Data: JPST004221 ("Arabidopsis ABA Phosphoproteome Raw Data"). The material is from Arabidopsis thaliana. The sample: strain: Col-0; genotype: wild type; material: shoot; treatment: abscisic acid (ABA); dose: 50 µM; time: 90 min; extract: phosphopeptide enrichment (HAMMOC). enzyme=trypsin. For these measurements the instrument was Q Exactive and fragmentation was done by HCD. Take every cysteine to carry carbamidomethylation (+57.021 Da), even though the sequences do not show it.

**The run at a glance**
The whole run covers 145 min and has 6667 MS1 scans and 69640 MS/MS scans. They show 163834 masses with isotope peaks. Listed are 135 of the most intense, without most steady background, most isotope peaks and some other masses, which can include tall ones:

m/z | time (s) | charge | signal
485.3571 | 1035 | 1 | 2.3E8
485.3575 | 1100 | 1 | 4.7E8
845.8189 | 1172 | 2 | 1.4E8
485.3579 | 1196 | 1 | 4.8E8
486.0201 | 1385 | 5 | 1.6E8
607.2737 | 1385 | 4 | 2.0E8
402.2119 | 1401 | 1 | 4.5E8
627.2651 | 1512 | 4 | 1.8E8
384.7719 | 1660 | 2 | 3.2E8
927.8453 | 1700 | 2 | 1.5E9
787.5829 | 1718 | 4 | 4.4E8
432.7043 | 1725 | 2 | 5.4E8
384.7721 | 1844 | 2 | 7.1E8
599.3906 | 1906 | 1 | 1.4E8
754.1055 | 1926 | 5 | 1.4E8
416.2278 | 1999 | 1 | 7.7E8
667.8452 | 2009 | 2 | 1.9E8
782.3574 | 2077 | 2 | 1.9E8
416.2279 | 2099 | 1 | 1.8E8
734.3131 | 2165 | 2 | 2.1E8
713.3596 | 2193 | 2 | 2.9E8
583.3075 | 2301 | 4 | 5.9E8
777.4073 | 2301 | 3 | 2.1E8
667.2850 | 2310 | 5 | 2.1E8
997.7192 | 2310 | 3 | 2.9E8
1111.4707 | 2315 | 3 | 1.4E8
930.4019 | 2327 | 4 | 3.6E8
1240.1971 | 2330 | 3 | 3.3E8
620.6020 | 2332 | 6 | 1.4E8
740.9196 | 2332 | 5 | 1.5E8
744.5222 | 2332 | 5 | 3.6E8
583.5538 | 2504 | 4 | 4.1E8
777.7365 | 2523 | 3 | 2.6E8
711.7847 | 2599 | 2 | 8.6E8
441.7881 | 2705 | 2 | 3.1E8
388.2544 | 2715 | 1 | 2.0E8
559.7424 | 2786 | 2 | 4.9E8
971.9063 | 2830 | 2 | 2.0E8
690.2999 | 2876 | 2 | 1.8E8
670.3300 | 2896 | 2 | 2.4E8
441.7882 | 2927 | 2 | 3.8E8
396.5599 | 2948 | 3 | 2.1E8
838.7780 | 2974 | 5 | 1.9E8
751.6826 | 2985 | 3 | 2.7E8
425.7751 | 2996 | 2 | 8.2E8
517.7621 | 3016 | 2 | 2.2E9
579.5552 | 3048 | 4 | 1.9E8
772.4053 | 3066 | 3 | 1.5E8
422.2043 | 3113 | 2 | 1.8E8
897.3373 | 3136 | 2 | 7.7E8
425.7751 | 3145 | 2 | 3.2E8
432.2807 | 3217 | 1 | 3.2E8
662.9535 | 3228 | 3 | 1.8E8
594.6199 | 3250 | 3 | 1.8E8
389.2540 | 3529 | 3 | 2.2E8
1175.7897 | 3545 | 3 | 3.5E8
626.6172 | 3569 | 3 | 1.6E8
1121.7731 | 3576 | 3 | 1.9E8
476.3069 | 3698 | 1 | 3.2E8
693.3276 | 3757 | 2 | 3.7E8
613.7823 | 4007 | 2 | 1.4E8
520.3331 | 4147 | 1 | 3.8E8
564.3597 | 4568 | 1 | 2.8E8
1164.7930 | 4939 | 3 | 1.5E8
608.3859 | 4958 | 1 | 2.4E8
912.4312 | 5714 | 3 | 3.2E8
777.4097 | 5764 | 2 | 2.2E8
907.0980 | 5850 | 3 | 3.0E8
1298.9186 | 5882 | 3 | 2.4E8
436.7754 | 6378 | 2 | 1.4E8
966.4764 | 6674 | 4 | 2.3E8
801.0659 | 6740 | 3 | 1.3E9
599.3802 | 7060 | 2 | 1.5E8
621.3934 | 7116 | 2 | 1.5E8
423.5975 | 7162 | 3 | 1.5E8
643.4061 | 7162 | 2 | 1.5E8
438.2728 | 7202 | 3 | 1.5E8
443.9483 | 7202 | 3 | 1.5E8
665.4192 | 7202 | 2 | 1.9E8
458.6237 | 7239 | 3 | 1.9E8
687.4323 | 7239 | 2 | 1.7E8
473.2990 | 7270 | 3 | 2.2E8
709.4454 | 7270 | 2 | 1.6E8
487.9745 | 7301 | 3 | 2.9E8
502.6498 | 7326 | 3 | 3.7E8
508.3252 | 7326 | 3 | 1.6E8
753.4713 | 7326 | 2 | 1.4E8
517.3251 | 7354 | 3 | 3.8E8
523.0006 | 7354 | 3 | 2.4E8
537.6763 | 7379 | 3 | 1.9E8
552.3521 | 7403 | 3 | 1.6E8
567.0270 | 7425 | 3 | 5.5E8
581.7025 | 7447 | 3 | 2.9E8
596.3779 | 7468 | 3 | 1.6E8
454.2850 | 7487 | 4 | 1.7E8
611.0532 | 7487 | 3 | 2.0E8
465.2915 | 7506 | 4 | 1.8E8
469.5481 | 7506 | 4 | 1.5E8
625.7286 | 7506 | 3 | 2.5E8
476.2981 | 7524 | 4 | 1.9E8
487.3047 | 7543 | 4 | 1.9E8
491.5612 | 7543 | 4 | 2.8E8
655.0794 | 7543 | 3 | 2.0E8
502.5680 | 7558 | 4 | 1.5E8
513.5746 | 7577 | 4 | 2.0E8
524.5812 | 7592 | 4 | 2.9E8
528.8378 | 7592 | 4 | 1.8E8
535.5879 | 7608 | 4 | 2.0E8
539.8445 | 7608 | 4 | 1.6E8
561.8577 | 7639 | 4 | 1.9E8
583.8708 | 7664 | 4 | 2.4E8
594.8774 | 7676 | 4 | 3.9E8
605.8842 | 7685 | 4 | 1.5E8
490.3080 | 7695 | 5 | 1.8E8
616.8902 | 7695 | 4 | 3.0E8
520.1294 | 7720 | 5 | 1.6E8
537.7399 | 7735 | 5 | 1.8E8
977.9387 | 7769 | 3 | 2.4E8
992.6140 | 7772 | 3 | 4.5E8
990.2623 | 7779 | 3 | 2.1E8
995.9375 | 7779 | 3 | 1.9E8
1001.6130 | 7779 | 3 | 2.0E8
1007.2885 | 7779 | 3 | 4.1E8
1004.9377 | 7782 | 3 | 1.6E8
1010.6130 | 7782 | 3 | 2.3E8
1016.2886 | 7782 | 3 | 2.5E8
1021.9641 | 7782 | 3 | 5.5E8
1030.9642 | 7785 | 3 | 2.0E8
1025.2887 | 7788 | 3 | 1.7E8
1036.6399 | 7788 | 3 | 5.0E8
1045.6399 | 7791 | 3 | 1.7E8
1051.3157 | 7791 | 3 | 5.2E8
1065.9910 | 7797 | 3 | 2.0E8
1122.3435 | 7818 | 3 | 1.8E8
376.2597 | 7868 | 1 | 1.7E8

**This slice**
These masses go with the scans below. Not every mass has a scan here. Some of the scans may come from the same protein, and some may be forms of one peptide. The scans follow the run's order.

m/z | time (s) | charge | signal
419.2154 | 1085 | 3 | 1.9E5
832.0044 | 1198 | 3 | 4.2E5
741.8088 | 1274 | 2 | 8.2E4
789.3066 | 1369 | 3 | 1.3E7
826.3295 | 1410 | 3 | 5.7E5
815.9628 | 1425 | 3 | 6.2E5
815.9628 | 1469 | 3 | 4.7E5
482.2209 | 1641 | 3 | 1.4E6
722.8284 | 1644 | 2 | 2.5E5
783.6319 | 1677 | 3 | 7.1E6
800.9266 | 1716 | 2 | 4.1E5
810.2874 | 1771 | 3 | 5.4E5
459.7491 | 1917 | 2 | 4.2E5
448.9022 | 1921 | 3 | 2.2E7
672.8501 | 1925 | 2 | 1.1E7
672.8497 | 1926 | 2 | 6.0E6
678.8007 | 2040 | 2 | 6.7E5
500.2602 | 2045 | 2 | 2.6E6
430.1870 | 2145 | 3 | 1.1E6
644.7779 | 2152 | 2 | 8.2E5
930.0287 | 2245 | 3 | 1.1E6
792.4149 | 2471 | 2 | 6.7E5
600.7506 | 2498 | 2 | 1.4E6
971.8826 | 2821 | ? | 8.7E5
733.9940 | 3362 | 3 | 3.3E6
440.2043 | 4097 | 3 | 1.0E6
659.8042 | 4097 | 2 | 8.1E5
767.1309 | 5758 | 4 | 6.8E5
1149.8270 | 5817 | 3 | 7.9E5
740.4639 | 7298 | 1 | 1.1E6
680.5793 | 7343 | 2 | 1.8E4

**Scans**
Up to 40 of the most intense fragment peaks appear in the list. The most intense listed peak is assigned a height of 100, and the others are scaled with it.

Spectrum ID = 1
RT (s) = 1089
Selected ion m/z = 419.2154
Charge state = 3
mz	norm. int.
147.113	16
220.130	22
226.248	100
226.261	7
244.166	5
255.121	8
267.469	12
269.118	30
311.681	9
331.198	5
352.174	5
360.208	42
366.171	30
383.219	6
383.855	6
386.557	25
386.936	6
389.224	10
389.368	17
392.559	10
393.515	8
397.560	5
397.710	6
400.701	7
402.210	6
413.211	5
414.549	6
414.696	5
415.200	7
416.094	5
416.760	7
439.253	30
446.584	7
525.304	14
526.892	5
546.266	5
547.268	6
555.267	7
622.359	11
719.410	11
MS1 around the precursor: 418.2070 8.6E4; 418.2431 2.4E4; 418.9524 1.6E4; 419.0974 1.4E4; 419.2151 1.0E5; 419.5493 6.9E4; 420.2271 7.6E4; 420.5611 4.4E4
Top hit: RGRS[Phospho]PPPPPSK
Conf.: 99%
Source protein: Serine/arginine-rich splicing factor SR45 (SR45, Q9SEE9)
Annotation: y1 (147.113) | b4-H3PO4++ (220.130) | b4++ (269.118) | y6++ (311.681) | y3 (331.198) | y7++ (360.208) | b6++ (366.171) | prec-H3PO4+++ (386.557) | prec-H2O+++ (413.211) | b7++ (414.696) | b4-H3PO4 (439.253) | y5 (525.304) | b10-H2O++ (546.266) | b10++ (555.267) | y6 (622.359) | y7 (719.410)

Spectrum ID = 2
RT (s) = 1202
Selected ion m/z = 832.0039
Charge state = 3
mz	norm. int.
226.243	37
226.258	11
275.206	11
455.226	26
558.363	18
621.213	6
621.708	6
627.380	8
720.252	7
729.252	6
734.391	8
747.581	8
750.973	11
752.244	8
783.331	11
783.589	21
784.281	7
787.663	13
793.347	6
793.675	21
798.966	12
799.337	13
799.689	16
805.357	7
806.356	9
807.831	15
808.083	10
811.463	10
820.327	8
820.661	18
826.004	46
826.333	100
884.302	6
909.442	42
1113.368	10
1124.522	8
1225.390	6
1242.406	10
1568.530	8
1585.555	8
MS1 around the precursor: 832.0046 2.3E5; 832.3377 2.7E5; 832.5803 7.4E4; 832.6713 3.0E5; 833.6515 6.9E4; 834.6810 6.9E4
Top hit: QDHSDDADGGDEQSQPSS[Phospho]PSVKK
Conf.: 85%
Alternatives: other (prob. 15%)
Source protein: RanBD1 domain-containing protein (AXX17_At4g13260, A0A178UZK0)
Annotation: y2 (275.206) | y8++ (455.226) | y5 (558.363) | b12++ (621.708) | y6-H3PO4 (627.380) | b14-H2O++ (720.252) | b14++ (729.252) | y21+++ (750.973) | b7-NH3 (752.244) | b15-H2O++ (784.281) | prec-H3PO4+++ (799.337) | y8-H3PO4 (811.463) | prec-H2O+++ (826.004) | prec-NH3+++ (826.333) | b8 (884.302) | y8 (909.442) | b11 (1113.368) | y10 (1124.522) | b12-NH3 (1225.390) | b12 (1242.406) | b15-NH3 (1568.530) | b15 (1585.555)

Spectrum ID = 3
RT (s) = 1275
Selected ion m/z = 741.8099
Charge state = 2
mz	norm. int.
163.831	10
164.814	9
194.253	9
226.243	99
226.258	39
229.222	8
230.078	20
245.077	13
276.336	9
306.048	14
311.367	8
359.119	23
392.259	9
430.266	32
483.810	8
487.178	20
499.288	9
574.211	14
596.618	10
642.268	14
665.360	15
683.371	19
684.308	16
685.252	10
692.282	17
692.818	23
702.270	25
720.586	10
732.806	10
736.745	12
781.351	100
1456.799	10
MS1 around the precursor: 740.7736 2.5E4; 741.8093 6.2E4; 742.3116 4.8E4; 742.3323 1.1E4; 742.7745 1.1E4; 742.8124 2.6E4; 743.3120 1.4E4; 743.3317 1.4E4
Top hit: GGDEQSQPSS[Phospho]PSVK
Conf.: 95%
Source protein: RanBD1 domain-containing protein (AXX17_At4g13260, A0A178UZK0)
Annotation: b3 (230.078) | DE internal (245.077) | b4 (359.119) | y4 (430.266) | b5 (487.178) | y5-H3PO4 (499.288) | b6 (574.211) | y7-H3PO4 (683.371) | prec-H3PO4++ (692.818) | b7 (702.270) | prec-H2O++ (732.806) | y7 (781.351)

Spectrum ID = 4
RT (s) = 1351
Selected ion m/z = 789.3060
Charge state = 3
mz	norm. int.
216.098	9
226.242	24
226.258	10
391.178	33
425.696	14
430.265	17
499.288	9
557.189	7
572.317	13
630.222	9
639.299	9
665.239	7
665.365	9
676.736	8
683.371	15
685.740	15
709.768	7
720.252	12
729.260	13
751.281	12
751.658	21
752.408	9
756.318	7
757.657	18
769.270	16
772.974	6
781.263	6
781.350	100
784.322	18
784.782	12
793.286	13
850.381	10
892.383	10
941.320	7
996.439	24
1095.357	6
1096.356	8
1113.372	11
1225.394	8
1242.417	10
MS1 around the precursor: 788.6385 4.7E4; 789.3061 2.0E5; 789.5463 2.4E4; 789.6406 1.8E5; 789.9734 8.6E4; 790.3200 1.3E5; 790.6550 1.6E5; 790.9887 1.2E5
Relative to scan 2, this peptide measures about 128.09 Da lighter. The peaks in common include that scan's b11, b12 and b14++. Moved by the same mass, divided by the ion's charge: scan 2's y5 to 430.265 (y4 here), y8 to 781.350 (y7 here), y8++ to 391.178 (y7++ here), y10 to 996.439 (y9 here).
Top hit: QDHSDDADGGDEQSQPSS[Phospho]PSVK
Conf.: 85%
Alternatives: other (prob. 15%)
Source protein: RanBD1 domain-containing protein (AXX17_At4g13260, A0A178UZK0)
Annotation: a2 (216.098) | y7++ (391.178) | y4 (430.265) | y5-H3PO4 (499.288) | b11++ (557.189) | b13-H2O++ (676.736) | y7-H3PO4 (683.371) | b13++ (685.740) | b14-H2O++ (720.252) | b14++ (729.260) | b7 (769.270) | y7 (781.350) | b15++ (793.286) | y8-NH3 (892.383) | b9 (941.320) | y9 (996.439) | b11-H2O (1095.357) | b11-H2O isotope (1096.356) | b11 (1113.372) | b12-NH3 (1225.394) | b12 (1242.417)

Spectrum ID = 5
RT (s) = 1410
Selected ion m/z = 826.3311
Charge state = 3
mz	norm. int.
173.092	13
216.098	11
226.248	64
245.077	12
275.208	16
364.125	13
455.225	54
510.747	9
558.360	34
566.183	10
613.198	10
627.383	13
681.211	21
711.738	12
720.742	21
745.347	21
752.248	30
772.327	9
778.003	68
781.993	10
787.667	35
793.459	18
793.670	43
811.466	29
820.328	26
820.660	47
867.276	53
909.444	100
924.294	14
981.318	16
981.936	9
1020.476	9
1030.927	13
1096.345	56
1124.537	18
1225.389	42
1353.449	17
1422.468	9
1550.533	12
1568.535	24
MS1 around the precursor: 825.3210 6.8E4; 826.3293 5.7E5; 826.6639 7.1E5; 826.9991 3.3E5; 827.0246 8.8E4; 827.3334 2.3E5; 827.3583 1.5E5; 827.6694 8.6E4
Relative to scan 2, this peptide measures about 17.02 Da lighter. Shared peaks include that scan's y2, y5, y8, y8++ and y10. Shifted by that mass, divided by the ion's charge: scan 2's b8 to 867.276, b11 to 1096.345, b12 to 1225.389, b12++ to 613.198, b14++ to 720.742.
Top hit: [Gln->pyro-Glu]-QDHSDDADGGDEQSQPSS[Phospho]PSVKK
Conf.: 95%
Source protein: RanBD1 domain-containing protein (AXX17_At4g13260, A0A178UZK0)
Annotation: QS internal (216.098) | DE internal (245.077) | y2 (275.208) | b3 (364.125) | y8++ (455.225) | y5 (558.360) | b5 (566.183) | b12++ (613.198) | y6-H3PO4 (627.383) | b6 (681.211) | b14-H2O++ (711.738) | b14++ (720.742) | b7 (752.248) | prec-H3PO4+++ (793.670) | y8-H3PO4 (811.466) | prec-H2O+++ (820.328) | prec-NH3+++ (820.660) | b8 (867.276) | y8 (909.444) | b9 (924.294) | b10 (981.318) | y9-NH3 (1020.476) | b11 (1096.345) | y10 (1124.537) | b12 (1225.389) | b13 (1353.449) | b14-H2O (1422.468) | b15-H2O (1550.533) | b15 (1568.535)

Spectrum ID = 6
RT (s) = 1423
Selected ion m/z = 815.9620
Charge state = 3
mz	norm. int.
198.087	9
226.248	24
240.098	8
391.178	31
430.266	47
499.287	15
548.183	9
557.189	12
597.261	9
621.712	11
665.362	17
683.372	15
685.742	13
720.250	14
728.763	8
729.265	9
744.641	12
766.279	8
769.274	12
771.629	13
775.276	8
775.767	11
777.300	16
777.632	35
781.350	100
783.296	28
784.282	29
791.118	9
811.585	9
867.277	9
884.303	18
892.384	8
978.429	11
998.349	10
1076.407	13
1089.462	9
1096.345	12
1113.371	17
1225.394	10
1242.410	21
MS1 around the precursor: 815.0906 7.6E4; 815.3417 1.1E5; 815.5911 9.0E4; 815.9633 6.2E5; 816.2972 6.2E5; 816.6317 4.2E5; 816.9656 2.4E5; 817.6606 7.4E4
Against scan 4, this peptide measures about 79.97 Da heavier. Recurring here: scan 4's b7, b11, b11++, b12, b13++, y4, y7 and y7++. Moved by the same mass: scan 4's y9 to 1076.407.
Top hit: QDHSDDADGGDEQS[Phospho]QPSS[Phospho]PSVK
Conf.: 90%
Source protein: RanBD1 domain-containing protein (AXX17_At4g13260, A0A178UZK0)
Annotation: y7++ (391.178) | y4 (430.266) | y5-H3PO4 (499.287) | b11-H2O++ (548.183) | b11++ (557.189) | y5 (597.261) | b12++ (621.712) | y7-H3PO4 (683.372) | b13++ (685.742) | b14-H3PO4++ (720.250) | b7 (769.274) | y7 (781.350) | prec-H3PO4+++ (783.296) | b15-H3PO4++ (784.282) | b8-NH3 (867.277) | b8 (884.303) | y8-NH3 (892.384) | y9-H3PO4 (978.429) | b10 (998.349) | y9 (1076.407) | b11-NH3 (1096.345) | b11 (1113.371) | b12-NH3 (1225.394) | b12 (1242.410)

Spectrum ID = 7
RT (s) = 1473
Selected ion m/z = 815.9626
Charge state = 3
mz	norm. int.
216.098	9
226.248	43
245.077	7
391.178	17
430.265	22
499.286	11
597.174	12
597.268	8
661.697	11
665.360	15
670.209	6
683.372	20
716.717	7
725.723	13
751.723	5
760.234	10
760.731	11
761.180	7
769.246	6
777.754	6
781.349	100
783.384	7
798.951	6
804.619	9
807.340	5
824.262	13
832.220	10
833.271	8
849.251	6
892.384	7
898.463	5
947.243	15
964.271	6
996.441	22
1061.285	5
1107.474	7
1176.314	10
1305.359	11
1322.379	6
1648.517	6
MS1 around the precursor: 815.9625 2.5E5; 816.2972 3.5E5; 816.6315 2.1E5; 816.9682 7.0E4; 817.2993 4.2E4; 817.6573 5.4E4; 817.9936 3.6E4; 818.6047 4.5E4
The same precursor as scan 6. A modification may sit on another residue here, which would move the fragments between the two sites. The peaks in common include that scan's y4, y5, y7 and y7++.
Top hit: QDHS[Phospho]DDADGGDEQSQPSS[Phospho]PSVK
Conf.: 90%
Source protein: RanBD1 domain-containing protein (AXX17_At4g13260, A0A178UZK0)
Annotation: a2 (216.098) | DE internal (245.077) | y7++ (391.178) | y4 (430.265) | y5-H3PO4 (499.286) | b11++ (597.174) | y5 (597.268) | b12++ (661.697) | y7-H3PO4 (683.372) | b13-H2O++ (716.717) | b13++ (725.723) | b14-H2O++ (760.234) | b14-NH3++ (760.731) | b6-NH3 (761.180) | b14++ (769.246) | y7 (781.349) | b15-H2O++ (824.262) | b7-NH3 (832.220) | b15++ (833.271) | b7 (849.251) | y8-NH3 (892.384) | y9-H3PO4 (898.463) | b8-NH3 (947.243) | b8 (964.271) | y9 (996.441) | b10-NH3 (1061.285) | y10-NH3 (1107.474) | b11-NH3 (1176.314) | b12-NH3 (1305.359) | b12 (1322.379) | b15-NH3 (1648.517)

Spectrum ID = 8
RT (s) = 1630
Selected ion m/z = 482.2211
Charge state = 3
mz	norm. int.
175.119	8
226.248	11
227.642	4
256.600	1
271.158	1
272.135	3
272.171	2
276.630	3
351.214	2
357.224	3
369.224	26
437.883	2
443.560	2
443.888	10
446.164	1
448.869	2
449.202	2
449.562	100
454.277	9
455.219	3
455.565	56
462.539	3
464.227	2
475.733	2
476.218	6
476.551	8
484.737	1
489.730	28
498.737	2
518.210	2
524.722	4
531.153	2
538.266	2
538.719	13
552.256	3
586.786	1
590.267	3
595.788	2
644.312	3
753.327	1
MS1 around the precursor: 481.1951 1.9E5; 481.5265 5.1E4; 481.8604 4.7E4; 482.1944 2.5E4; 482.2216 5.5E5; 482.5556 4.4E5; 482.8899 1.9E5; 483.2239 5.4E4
Top hit: RDFNGYRS[Phospho]PPR
Conf.: 99%
Source protein: RNA-binding protein-like protein (At4g28990, F4JM55)
Annotation: y1 (175.119) | b2 (272.135) | y2 (272.171) | y3-H2O (351.214) | y3 (369.224) | prec-H3PO4+++ (449.562) | b7++ (455.219) | prec-H2O+++ (476.218) | prec-H2O+++ isotope (476.551) | b8-H3PO4++ (489.730) | y4-H2O (518.210) | b8++ (538.719) | b10-H3PO4++ (586.786) | b5 (590.267) | y10-H3PO4++ (595.788) | b6 (753.327)

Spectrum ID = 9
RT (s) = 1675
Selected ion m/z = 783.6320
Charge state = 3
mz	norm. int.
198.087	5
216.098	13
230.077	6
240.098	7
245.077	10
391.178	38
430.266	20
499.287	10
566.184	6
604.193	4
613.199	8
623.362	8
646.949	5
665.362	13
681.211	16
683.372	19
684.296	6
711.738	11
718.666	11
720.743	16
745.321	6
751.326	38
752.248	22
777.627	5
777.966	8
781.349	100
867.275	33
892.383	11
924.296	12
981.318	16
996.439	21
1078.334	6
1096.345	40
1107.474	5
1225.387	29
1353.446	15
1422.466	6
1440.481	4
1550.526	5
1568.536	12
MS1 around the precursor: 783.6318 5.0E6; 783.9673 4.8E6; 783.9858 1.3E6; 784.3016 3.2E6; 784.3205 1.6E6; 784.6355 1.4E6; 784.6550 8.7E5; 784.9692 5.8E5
Compared with scan 4, this peptide measures about 17.02 Da lighter. Recurring here: that scan's y4, y7, y7++ and y9. Shifted by that mass, divided by the ion's charge: that scan's b7 to 752.248, b9 to 924.296, b11 to 1096.345, b12 to 1225.387, b14++ to 720.743.
Top hit: [Gln->pyro-Glu]-QDHSDDADGGDEQSQPSS[Phospho]PSVK
Conf.: 95%
Source protein: RanBD1 domain-containing protein (AXX17_At4g13260, A0A178UZK0)
Annotation: QS-H2O internal (198.087) | QS internal (216.098) | DGG internal (230.077) | DE internal (245.077) | y7++ (391.178) | y4 (430.266) | y5-H3PO4 (499.287) | b5 (566.184) | b12-H2O++ (604.193) | b12++ (613.199) | b6 (681.211) | y7-H3PO4 (683.372) | y6 (684.296) | b14-H2O++ (711.738) | b14++ (720.743) | b7 (752.248) | prec-H2O+++ (777.627) | prec-H2O+++ isotope (777.966) | y7 (781.349) | b8 (867.275) | y8-NH3 (892.383) | b9 (924.296) | b10 (981.318) | y9 (996.439) | b11-H2O (1078.334) | b11 (1096.345) | y10-NH3 (1107.474) | b12 (1225.387) | b13 (1353.446) | b14-H2O (1422.466) | b14 (1440.481) | b15-H2O (1550.526) | b15 (1568.536)

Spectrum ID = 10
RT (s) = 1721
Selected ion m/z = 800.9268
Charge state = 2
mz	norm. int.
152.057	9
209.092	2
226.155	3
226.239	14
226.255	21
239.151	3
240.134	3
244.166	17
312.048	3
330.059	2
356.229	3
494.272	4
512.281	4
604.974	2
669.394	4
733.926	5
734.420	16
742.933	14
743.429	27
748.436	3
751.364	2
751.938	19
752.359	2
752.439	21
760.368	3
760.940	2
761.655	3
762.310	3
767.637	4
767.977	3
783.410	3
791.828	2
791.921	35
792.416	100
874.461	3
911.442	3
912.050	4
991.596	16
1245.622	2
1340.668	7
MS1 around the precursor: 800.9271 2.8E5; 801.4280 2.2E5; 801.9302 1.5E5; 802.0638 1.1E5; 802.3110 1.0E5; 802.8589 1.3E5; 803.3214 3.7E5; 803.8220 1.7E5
Top hit: QKVSS[Phospho]PPKPVSAAPK
Conf.: 60%
Alternatives: QKVS[Phospho]SPPKPVSAAPK (prob. 25%)
Source protein: Serine/arginine-rich splicing factor SR45 (SR45, Q9SEE9)
Annotation under the best match: y2-H2O (226.155) | b2-H2O (239.151) | b2-NH3 (240.134) | y2 (244.166) | b3 (356.229) | b5-H3PO4 (512.281) | y7 (669.394) | prec-H3PO4++ (751.938) | prec-H3PO4++ isotope (752.439) | prec-H2O++ (791.921) | prec-NH3++ (792.416) | y10 (991.596) | y12 (1245.622) | b13-NH3 (1340.668)

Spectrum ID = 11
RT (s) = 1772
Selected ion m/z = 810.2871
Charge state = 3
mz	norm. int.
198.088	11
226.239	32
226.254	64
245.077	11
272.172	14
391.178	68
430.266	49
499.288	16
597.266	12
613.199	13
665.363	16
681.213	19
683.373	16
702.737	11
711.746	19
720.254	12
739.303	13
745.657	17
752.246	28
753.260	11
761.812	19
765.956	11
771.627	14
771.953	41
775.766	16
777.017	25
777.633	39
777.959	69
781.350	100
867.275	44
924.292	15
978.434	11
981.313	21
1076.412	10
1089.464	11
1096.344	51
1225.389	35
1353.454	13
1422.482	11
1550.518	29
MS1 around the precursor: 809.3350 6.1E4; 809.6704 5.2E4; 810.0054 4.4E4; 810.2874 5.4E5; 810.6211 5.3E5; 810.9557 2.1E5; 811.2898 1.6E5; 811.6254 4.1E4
Against scan 9, the neutral mass is about 79.97 Da heavier. Recurring here: scan 9's b10, b11, b12, b12++, b13, y4, y7 and y7++. Moved by the same mass: that scan's y9 to 1076.412.
Top hit: [Gln->pyro-Glu]-QDHSDDADGGDEQS[Phospho]QPSS[Phospho]PSVK
Conf.: 98%
Source protein: RanBD1 domain-containing protein (AXX17_At4g13260, A0A178UZK0)
Annotation: DE internal (245.077) | y7++ (391.178) | y4 (430.266) | y5-H3PO4 (499.288) | y5 (597.266) | b12++ (613.199) | b6 (681.213) | y7-H3PO4 (683.373) | b14-H3PO4++ (711.746) | b7 (752.246) | b15-H3PO4++ (775.766) | prec-H3PO4+++ (777.633) | y7 (781.350) | b8 (867.275) | b9 (924.292) | y9-H3PO4 (978.434) | b10 (981.313) | y9 (1076.412) | b11 (1096.344) | b12 (1225.389) | b13 (1353.454) | b14-H3PO4 (1422.482) | b15-H3PO4 (1550.518)

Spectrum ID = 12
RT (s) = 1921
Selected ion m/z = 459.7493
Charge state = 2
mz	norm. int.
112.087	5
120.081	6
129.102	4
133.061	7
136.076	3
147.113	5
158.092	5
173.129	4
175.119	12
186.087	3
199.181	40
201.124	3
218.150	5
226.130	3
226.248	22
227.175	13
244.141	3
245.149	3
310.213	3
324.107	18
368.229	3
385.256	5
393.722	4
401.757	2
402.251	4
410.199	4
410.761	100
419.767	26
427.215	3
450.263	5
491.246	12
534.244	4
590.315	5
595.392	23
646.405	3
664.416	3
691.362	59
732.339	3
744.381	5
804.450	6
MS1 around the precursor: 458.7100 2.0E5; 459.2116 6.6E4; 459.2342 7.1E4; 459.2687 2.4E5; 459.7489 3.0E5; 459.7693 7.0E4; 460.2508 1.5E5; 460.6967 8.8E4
Top hit: RS[Phospho]PLPLR
Conf.: 98%
Source protein: Serine/arginine-rich splicing factor SR45 (SR45, Q9SEE9)
Annotation: Imm-R-NH3 (112.087) | y1-NH3 (158.092) | y1 (175.119) | b2-H3PO4 (226.130) | b2 (324.107) | y3-NH3 (368.229) | y3 (385.256) | prec-H3PO4++ (410.761) | b4 (534.244) | y5 (595.392) | b6-H3PO4 (646.405) | y6-H3PO4 (664.416) | b6 (744.381)

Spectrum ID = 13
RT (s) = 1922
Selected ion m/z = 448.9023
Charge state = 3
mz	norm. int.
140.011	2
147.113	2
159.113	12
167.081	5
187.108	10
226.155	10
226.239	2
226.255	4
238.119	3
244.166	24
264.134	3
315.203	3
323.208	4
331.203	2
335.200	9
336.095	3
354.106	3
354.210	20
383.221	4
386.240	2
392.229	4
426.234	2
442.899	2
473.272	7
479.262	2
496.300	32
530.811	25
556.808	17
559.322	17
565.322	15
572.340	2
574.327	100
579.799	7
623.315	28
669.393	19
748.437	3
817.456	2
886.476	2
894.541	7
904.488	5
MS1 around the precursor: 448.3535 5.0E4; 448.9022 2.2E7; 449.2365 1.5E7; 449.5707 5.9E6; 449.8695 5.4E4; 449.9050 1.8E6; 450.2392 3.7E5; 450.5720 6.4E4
Top hit: VSS[Phospho]PPKPVSAAPK
Conf.: 99%
Source protein: Serine/arginine-rich splicing factor SR45 (SR45, Q9SEE9)
Annotation: y1 (147.113) | a2 (159.113) | b2 (187.108) | y2-H2O (226.155) | y2 (244.166) | y3 (315.203) | PPK internal (323.208) | y10+++ (331.203) | y7++ (335.200) | b3-H2O (336.095) | b3 (354.106) | y4 (386.240) | PVSAA internal (426.234) | prec-H2O+++ (442.899) | y5 (473.272) | y10++ (496.300) | y11-H3PO4++ (530.811) | y6 (572.340) | y12-H3PO4++ (574.327) | y11++ (579.799) | y12++ (623.315) | y7 (669.393) | y9 (894.541)

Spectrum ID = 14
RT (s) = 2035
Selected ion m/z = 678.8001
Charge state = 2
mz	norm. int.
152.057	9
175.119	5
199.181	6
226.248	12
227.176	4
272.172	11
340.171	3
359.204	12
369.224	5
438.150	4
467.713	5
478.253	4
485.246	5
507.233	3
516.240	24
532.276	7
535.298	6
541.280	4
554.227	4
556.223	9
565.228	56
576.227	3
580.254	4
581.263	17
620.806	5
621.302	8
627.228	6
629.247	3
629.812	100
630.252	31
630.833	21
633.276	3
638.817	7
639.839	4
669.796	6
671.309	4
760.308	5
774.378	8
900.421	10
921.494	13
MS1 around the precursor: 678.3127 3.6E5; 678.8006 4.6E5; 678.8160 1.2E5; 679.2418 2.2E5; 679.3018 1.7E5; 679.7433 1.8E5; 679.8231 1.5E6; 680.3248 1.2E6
Top hit: RYPELDGS[Phospho]PSR
Conf.: 90%
Source protein: Bromo domain-containing protein (C24_LOCUS25021, A0A5S9YCR6)
Annotation: y1 (175.119) | y3 (359.204) | y5-H3PO4 (485.246) | prec-H3PO4++ (629.812) | prec-H2O++ (669.796) | b6 (774.378) | b8-H3PO4 (900.421)

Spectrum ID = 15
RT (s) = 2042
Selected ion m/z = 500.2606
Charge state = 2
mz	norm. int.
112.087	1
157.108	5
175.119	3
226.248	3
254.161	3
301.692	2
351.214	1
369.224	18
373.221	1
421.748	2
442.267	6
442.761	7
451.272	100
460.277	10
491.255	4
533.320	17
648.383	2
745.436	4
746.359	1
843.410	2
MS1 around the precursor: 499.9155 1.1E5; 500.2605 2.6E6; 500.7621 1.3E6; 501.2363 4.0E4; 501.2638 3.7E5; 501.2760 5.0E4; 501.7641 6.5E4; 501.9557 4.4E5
Top hit: RPPLS[Phospho]PPR
Conf.: 99%
Source protein: RNA-binding protein-like protein (At4g28990, F4JM55)
Annotation: Imm-R-NH3 (112.087) | y1-H2O (157.108) | y1 (175.119) | b2 (254.161) | b3 (351.214) | y3 (369.224) | y7-H3PO4++ (373.221) | prec-H3PO4++ (451.272) | prec-H2O++ (491.255) | b5-H3PO4 (533.320) | y6-H3PO4 (648.383) | y7-H3PO4 (745.436) | y6 (746.359) | y7 (843.410)

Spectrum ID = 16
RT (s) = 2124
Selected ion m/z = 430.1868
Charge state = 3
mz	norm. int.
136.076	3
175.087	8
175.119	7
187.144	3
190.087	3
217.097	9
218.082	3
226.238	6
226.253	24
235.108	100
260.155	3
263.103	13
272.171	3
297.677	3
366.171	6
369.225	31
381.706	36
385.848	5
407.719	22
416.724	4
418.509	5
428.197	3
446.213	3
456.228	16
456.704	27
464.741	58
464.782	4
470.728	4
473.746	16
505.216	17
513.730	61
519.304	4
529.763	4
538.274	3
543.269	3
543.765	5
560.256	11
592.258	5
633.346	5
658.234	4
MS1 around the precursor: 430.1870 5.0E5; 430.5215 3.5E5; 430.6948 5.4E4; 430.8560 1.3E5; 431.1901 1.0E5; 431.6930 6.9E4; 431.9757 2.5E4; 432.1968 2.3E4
Against scan 8, the neutral mass is about 156.10 Da lighter. Recurring here: scan 8's y1, y2 and y3.
Top hit: DFNGYRS[Phospho]PPR
Conf.: 99%
Source protein: RNA-binding protein-like protein (At4g28990, F4JM55)
Annotation: Imm-Y (136.076) | y1 (175.119) | a2 (235.108) | b2 (263.103) | y2 (272.171) | y5-H3PO4++ (297.677) | y3 (369.225) | y7-H3PO4++ (407.719) | y6++ (428.197) | y7++ (456.704) | y8-H3PO4++ (464.741) | y8-NH3++ (505.216) | y8++ (513.730) | y9-H3PO4++ (538.274)

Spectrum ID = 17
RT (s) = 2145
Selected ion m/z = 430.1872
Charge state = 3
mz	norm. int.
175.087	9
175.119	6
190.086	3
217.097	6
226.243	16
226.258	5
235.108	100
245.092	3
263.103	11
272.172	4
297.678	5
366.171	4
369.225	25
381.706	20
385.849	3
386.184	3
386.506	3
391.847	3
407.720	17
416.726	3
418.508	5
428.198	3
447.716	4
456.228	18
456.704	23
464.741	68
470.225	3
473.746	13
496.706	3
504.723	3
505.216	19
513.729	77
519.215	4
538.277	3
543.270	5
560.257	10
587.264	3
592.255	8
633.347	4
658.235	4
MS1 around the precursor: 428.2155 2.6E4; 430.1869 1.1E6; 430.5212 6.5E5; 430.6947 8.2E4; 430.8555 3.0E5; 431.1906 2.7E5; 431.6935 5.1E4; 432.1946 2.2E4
Same precursor as scan 16 and at about the same time. Shared peaks include that scan's b2, y1, y2, y3, y6++, y7++ and y8++.
Top hit: DFNGYRS[Phospho]PPR
Conf.: 99%
Source protein: RNA-binding protein-like protein (At4g28990, F4JM55)
Annotation: y1 (175.119) | a2 (235.108) | b2-H2O (245.092) | b2 (263.103) | y2 (272.172) | y5-H3PO4++ (297.678) | y3 (369.225) | y9+++ (391.847) | y7-H3PO4++ (407.720) | y6++ (428.198) | y7++ (456.704) | y8-H3PO4++ (464.741) | y8-H2O++ (504.723) | y8-NH3++ (505.216) | y8++ (513.729) | y9-H3PO4++ (538.277) | y9++ (587.264)

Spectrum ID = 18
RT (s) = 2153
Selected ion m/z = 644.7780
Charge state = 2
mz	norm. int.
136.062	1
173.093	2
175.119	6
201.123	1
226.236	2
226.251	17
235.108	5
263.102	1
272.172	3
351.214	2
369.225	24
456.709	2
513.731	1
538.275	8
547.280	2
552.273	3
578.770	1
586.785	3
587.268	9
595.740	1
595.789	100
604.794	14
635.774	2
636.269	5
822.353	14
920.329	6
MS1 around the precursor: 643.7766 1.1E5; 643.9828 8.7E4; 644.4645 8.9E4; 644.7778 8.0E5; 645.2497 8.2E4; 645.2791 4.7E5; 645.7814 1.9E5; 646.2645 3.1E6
Same neutral mass as scan 17, in a different charge state and at about the same time. Recurring here: scan 17's b2, y1, y2, y3, y7++, y8++ and y9++.
Top hit: DFNGYRS[Phospho]PPR
Conf.: 99%
Source protein: RNA-binding protein-like protein (At4g28990, F4JM55)
Annotation: y1 (175.119) | a2 (235.108) | b2 (263.102) | y2 (272.172) | y3-H2O (351.214) | y3 (369.225) | y7++ (456.709) | y8++ (513.731) | y9-H3PO4++ (538.275) | y9++ (587.268) | prec-H3PO4++ (595.789) | prec-H2O++ (635.774) | prec-NH3++ (636.269) | b7-H3PO4 (822.353) | b7 (920.329)

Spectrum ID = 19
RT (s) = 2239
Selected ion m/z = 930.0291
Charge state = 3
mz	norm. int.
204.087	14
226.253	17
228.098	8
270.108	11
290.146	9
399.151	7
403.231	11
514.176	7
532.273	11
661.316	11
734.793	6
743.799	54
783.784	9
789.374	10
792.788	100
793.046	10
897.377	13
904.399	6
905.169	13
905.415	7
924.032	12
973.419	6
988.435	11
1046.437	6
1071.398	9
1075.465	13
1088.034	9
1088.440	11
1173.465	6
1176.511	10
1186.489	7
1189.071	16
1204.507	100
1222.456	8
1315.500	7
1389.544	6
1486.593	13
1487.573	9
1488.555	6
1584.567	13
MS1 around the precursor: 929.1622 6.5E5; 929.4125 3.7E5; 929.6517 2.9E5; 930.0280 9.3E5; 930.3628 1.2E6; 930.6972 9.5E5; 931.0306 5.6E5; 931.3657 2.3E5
Top hit: GTSVDNREESEPGDEDS[Phospho]DQEELDR
Conf.: 99%
Source protein: CRM-domain containing factor CFM9, mitochondrial (CFM9, Q9LT57)
Annotation: b3-H2O (228.098) | PGD internal (270.108) | y2 (290.146) | EPGD internal (399.151) | y3 (403.231) | PGDED internal (514.176) | y4 (532.273) | y5 (661.316) | y13-H3PO4++ (743.799) | y13-H2O++ (783.784) | y6 (789.374) | y13++ (792.788) | prec-H3PO4+++ (897.377) | y7 (904.399) | prec-H2O+++ (924.032) | y8-H3PO4 (973.419) | b9 (988.435) | y8 (1071.398) | b10 (1075.465) | y9-H3PO4 (1088.440) | y20-H3PO4++ (1173.465) | a11 (1176.511) | b11-H2O (1186.489) | b11 (1204.507) | y20++ (1222.456) | y22++ (1315.500) | y12-H3PO4 (1389.544) | y13-H3PO4 (1486.593) | y13 (1584.567)

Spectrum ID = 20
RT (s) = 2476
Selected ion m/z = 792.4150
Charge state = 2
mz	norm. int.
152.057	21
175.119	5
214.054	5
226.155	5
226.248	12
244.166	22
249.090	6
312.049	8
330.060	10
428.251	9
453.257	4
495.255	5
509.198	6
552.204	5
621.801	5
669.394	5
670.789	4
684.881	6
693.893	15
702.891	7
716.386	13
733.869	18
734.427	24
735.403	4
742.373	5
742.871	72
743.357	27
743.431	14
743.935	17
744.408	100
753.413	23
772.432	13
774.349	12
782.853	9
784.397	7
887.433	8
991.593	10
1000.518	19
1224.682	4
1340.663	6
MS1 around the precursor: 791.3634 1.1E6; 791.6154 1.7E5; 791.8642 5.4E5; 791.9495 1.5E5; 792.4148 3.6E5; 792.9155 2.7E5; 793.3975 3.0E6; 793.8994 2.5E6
Top hit: [Gln->pyro-Glu]-QKVSS[Phospho]PPKPVSAAPK
Conf.: 40%
Alternatives: [Gln->pyro-Glu]-QKVS[Phospho]SPPKPVSAAPK (prob. 20%); other (prob. 40%)
Source protein: Serine/arginine-rich splicing factor SR45 (SR45, Q9SEE9), if the peptide is right
Annotation under the best match: y2-H2O (226.155) | y2 (244.166) | b5-H3PO4 (495.255) | y7 (669.394) | prec-H3PO4++ (743.431) | prec-H3PO4++ isotope (743.935) | y10 (991.593) | b13 (1340.663)

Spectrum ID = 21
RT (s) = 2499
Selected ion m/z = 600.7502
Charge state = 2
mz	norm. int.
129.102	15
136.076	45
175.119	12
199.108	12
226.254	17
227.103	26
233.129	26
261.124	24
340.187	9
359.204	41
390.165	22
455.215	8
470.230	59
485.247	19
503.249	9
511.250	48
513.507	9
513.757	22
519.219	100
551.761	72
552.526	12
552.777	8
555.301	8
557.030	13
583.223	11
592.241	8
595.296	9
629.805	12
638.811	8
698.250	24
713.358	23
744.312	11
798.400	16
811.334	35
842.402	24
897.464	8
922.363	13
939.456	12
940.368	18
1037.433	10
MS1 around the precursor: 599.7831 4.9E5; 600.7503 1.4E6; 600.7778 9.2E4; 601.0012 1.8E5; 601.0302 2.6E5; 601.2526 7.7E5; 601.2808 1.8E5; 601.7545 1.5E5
Top hit: YPELDGS[Phospho]PSR
Conf.: 98%
Source protein: Bromo domain-containing protein (C24_LOCUS25021, A0A5S9YCR6)
Annotation: Imm-Y (136.076) | y1 (175.119) | PE-CO internal (199.108) | PE internal (227.103) | a2 (233.129) | b2 (261.124) | PEL internal (340.187) | y3 (359.204) | b3 (390.165) | PELD internal (455.215) | y9-H3PO4++ (470.230) | b4 (503.249) | y9++ (519.219) | prec-H3PO4++ (551.761) | y5 (583.223) | prec-NH3++ (592.241) | y6 (698.250) | y7-H3PO4 (713.358) | y7 (811.334) | y8-H3PO4 (842.402) | y8-H2O (922.363) | y9-H3PO4 (939.456) | y9 (1037.433)

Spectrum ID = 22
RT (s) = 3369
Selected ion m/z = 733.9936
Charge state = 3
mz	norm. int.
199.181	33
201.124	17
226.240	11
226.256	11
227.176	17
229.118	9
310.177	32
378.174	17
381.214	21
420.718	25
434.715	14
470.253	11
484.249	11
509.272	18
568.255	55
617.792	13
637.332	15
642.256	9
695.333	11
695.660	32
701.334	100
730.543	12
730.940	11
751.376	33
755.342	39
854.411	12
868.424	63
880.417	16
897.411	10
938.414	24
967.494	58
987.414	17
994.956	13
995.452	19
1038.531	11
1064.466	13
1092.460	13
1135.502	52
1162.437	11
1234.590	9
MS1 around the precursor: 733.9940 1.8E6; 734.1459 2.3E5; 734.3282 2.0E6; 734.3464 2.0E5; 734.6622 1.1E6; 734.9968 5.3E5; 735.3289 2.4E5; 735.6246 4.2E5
Top hit: ILM[Oxidation]EHDIVAS[Phospho]DENQQAYK
Conf.: 99%
Source protein: Cyclin-dependent kinase F-1 (CDKF-1, O80345)
Annotation: a2 (199.181) | DI-CO internal (201.124) | b2 (227.176) | DI internal (229.118) | y2 (310.177) | b6++ (378.174) | y3 (381.214) | b7++ (434.715) | b8++ (484.249) | y4 (509.272) | y10-H3PO4++ (568.255) | y11-H3PO4++ (617.792) | y5 (637.332) | prec-H3PO4+++ (701.334) | y6 (751.376) | b6 (755.342) | b7 (868.424) | y7 (880.417) | y16-H3PO4++ (938.414) | b8 (967.494) | y17-H3PO4++ (994.956) | y8 (995.452) | b9 (1038.531) | y9-H3PO4 (1064.466) | y10-H3PO4 (1135.502) | y9 (1162.437)

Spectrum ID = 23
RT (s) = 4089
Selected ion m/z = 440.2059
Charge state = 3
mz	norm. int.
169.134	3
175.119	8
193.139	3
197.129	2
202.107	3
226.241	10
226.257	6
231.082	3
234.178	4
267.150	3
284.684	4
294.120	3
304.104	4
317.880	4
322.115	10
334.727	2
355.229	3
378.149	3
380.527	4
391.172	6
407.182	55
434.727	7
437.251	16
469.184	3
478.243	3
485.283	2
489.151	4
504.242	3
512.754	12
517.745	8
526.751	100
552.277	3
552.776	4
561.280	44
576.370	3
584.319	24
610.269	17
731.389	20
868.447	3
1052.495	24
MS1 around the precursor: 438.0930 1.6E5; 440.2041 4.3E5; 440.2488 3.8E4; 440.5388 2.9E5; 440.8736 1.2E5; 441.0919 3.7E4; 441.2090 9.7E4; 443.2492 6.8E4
Top hit: VPS[Phospho]SHFFYVR
Conf.: 90%
Alternatives: VPSS[Phospho]HFFYVR (prob. 5%)
Source protein: ABC transporter G family member 3 (ABCG3, Q9ZUU9)
Annotation under the best match: a2 (169.134) | y1 (175.119) | b2 (197.129) | y9+++ (407.182) | y6++ (434.727) | y3 (437.251) | y7++ (478.243) | PS[Phospho]SH internal (489.151) | y8-H3PO4++ (512.754) | y9-H3PO4++ (561.280) | y4 (584.319) | y9++ (610.269) | y5 (731.389) | y6 (868.447)

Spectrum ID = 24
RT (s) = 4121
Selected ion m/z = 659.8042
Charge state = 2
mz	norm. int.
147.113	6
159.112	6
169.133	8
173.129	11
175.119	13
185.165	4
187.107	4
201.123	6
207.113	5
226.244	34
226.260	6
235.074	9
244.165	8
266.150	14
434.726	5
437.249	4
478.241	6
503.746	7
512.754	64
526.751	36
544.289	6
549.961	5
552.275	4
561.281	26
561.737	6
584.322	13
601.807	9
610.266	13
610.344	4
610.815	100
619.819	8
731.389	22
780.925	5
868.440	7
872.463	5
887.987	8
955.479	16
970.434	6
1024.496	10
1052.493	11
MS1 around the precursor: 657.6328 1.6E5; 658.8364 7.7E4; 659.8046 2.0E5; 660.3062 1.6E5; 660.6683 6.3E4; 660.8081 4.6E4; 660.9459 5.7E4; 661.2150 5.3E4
The same neutral mass as scan 23, in a different charge state. Shared peaks include that scan's y1, y3, y4, y5, y6, y6++, y7++ and y9++.
Top hit: VPS[Phospho]SHFFYVR
Conf.: 99%
Source protein: ABC transporter G family member 3 (ABCG3, Q9ZUU9)
Annotation: a2 (169.133) | y1 (175.119) | b3-H3PO4 (266.150) | y6++ (434.726) | y3 (437.249) | y7++ (478.241) | y8-H3PO4++ (512.754) | y9-H3PO4++ (561.281) | y8++ (561.737) | y4 (584.322) | y9++ (610.266) | prec-H3PO4++ (610.815) | y5 (731.389) | y6 (868.440) | y7 (955.479) | y8-H3PO4 (1024.496)

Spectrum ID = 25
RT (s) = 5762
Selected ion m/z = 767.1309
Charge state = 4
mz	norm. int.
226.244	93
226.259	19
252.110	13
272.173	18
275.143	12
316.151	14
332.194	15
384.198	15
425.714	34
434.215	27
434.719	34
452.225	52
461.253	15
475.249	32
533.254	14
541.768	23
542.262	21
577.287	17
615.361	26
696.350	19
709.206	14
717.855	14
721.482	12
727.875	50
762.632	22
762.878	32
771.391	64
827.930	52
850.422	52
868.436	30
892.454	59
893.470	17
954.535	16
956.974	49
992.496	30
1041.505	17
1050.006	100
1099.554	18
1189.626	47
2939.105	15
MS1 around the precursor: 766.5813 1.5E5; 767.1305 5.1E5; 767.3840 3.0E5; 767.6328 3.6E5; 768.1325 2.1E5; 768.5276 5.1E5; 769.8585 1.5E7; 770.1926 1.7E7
Top hit: NHSIPFATVDAEELSGAHPAEVQSFVQGK
Conf.: 99%
Source protein: Delta-1-pyrroline-5-carboxylate dehydrogenase 12A1, mitochondrial (ALDH12A1, Q8VZC3)
Annotation: b2 (252.110) | b5++ (275.143) | TVD internal (316.151) | y3 (332.194) | b7++ (384.198) | b8-H2O++ (425.714) | b4-H2O (434.215) | b8++ (434.719) | b4 (452.225) | b9-H2O++ (475.249) | b10-NH3++ (533.254) | b10++ (541.768) | b11++ (577.287) | b6 (696.350) | y14++ (727.875) | prec-H2O++++ (762.632) | b14++ (762.878) | y15++ (771.391) | y16++ (827.930) | b8-H2O (850.422) | b8 (868.436) | y17++ (892.454) | y18++ (956.974) | y19++ (992.496) | y20-NH3++ (1041.505) | y20++ (1050.006) | y21++ (1099.554) | y11 (1189.626)

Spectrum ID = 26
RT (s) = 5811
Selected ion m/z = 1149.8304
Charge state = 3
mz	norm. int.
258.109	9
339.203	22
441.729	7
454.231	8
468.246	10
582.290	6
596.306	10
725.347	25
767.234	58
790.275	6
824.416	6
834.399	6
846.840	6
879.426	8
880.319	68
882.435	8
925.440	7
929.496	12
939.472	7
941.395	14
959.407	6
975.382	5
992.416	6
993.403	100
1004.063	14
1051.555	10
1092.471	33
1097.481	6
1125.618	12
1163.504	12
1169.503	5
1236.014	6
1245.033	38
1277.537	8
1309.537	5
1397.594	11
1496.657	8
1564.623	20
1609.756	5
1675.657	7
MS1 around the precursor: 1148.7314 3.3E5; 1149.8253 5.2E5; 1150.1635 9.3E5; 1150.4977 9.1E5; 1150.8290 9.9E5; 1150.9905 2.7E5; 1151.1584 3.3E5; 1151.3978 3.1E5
Top hit: no reliable match

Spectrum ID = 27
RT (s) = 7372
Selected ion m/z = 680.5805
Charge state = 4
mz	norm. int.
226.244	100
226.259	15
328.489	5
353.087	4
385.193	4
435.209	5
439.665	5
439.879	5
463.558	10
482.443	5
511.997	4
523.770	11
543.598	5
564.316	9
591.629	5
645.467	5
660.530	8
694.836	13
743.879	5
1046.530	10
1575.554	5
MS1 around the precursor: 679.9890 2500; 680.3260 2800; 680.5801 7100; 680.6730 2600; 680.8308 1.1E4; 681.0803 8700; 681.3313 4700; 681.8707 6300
Top hit: not identified

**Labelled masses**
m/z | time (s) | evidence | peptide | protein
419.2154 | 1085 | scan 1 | RGRS[Phospho]PPPPPSK | SR45
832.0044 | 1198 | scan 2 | QDHSDDADGGDEQSQPSS[Phospho]PSVKK | RanBD1 domain-containing protein (A0A178UZK0)
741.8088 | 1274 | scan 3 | GGDEQSQPSS[Phospho]PSVK | RanBD1 domain-containing protein (A0A178UZK0)
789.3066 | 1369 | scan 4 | QDHSDDADGGDEQSQPSS[Phospho]PSVK | RanBD1 domain-containing protein (A0A178UZK0)
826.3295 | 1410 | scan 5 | [Gln->pyro-Glu]-QDHSDDADGGDEQSQPSS[Phospho]PSVKK | RanBD1 domain-containing protein (A0A178UZK0)
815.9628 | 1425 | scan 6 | QDHSDDADGGDEQS[Phospho]QPSS[Phospho]PSVK | RanBD1 domain-containing protein (A0A178UZK0)
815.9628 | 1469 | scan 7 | QDHS[Phospho]DDADGGDEQSQPSS[Phospho]PSVK | RanBD1 domain-containing protein (A0A178UZK0)
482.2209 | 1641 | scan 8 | RDFNGYRS[Phospho]PPR | RNA-binding protein-like protein (F4JM55)
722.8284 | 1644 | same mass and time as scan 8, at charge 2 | RDFNGYRS[Phospho]PPR | RNA-binding protein-like protein (F4JM55)
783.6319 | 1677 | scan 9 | [Gln->pyro-Glu]-QDHSDDADGGDEQSQPSS[Phospho]PSVK | RanBD1 domain-containing protein (A0A178UZK0)
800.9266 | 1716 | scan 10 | QKVSS[Phospho]PPKPVSAAPK (site uncertain) | SR45
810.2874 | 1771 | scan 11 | [Gln->pyro-Glu]-QDHSDDADGGDEQS[Phospho]QPSS[Phospho]PSVK | RanBD1 domain-containing protein (A0A178UZK0)
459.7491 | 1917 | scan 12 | RS[Phospho]PLPLR | SR45
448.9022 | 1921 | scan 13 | VSS[Phospho]PPKPVSAAPK | SR45
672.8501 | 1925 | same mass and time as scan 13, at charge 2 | VSS[Phospho]PPKPVSAAPK | SR45
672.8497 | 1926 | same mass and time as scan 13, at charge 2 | VSS[Phospho]PPKPVSAAPK | SR45
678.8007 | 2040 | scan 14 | RYPELDGS[Phospho]PSR | Bromo domain-containing protein (A0A5S9YCR6)
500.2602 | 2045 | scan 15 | RPPLS[Phospho]PPR | RNA-binding protein-like protein (F4JM55)
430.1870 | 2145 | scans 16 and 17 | DFNGYRS[Phospho]PPR | RNA-binding protein-like protein (F4JM55)
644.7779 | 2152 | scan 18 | DFNGYRS[Phospho]PPR | RNA-binding protein-like protein (F4JM55)
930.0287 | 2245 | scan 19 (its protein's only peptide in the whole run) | GTSVDNREESEPGDEDS[Phospho]DQEELDR | CFM9 (rests on one peptide)
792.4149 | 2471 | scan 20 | [Gln->pyro-Glu]-QKVSS[Phospho]PPKPVSAAPK (only a guess) | SR45, if the peptide is right
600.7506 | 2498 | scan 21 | YPELDGS[Phospho]PSR | Bromo domain-containing protein (A0A5S9YCR6)
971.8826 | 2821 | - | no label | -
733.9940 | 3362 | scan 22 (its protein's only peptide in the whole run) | ILM[Oxidation]EHDIVAS[Phospho]DENQQAYK | CDKF-1 (rests on one peptide)
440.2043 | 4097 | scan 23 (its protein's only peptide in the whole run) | VPS[Phospho]SHFFYVR (site uncertain) | ABCG3 (rests on one peptide)
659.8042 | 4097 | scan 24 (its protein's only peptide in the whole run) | VPS[Phospho]SHFFYVR | ABCG3 (rests on one peptide)
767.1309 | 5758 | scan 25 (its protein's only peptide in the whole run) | NHSIPFATVDAEELSGAHPAEVQSFVQGK | ALDH12A1 (rests on one peptide)
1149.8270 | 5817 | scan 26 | no label | -
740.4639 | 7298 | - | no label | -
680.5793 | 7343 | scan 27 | no label | -

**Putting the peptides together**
- Scans 1, 10, 12 and 13: 4 peptides of Serine/arginine-rich splicing factor SR45 (SR45, Q9SEE9). These scans cover residues 74-84, 179-193 and 306-312 of its 414 residues. Scan 20 may belong here too.
- Scans 2, 3, 4, 5, 6, 7, 9 and 11: 3 peptides of RanBD1 domain-containing protein (AXX17_At4g13260, A0A178UZK0). These scans cover residues 295-317 of its 443 residues.
- Scans 8, 15, 16, 17 and 18: 3 peptides of RNA-binding protein-like protein (At4g28990, F4JM55). These scans cover residues 254-264 and 319-326 of its 395 residues.
- Scans 14 and 21: 2 peptides of Bromo domain-containing protein (C24_LOCUS25021, A0A5S9YCR6). These scans cover residues 1152-1162 of its 1712 residues.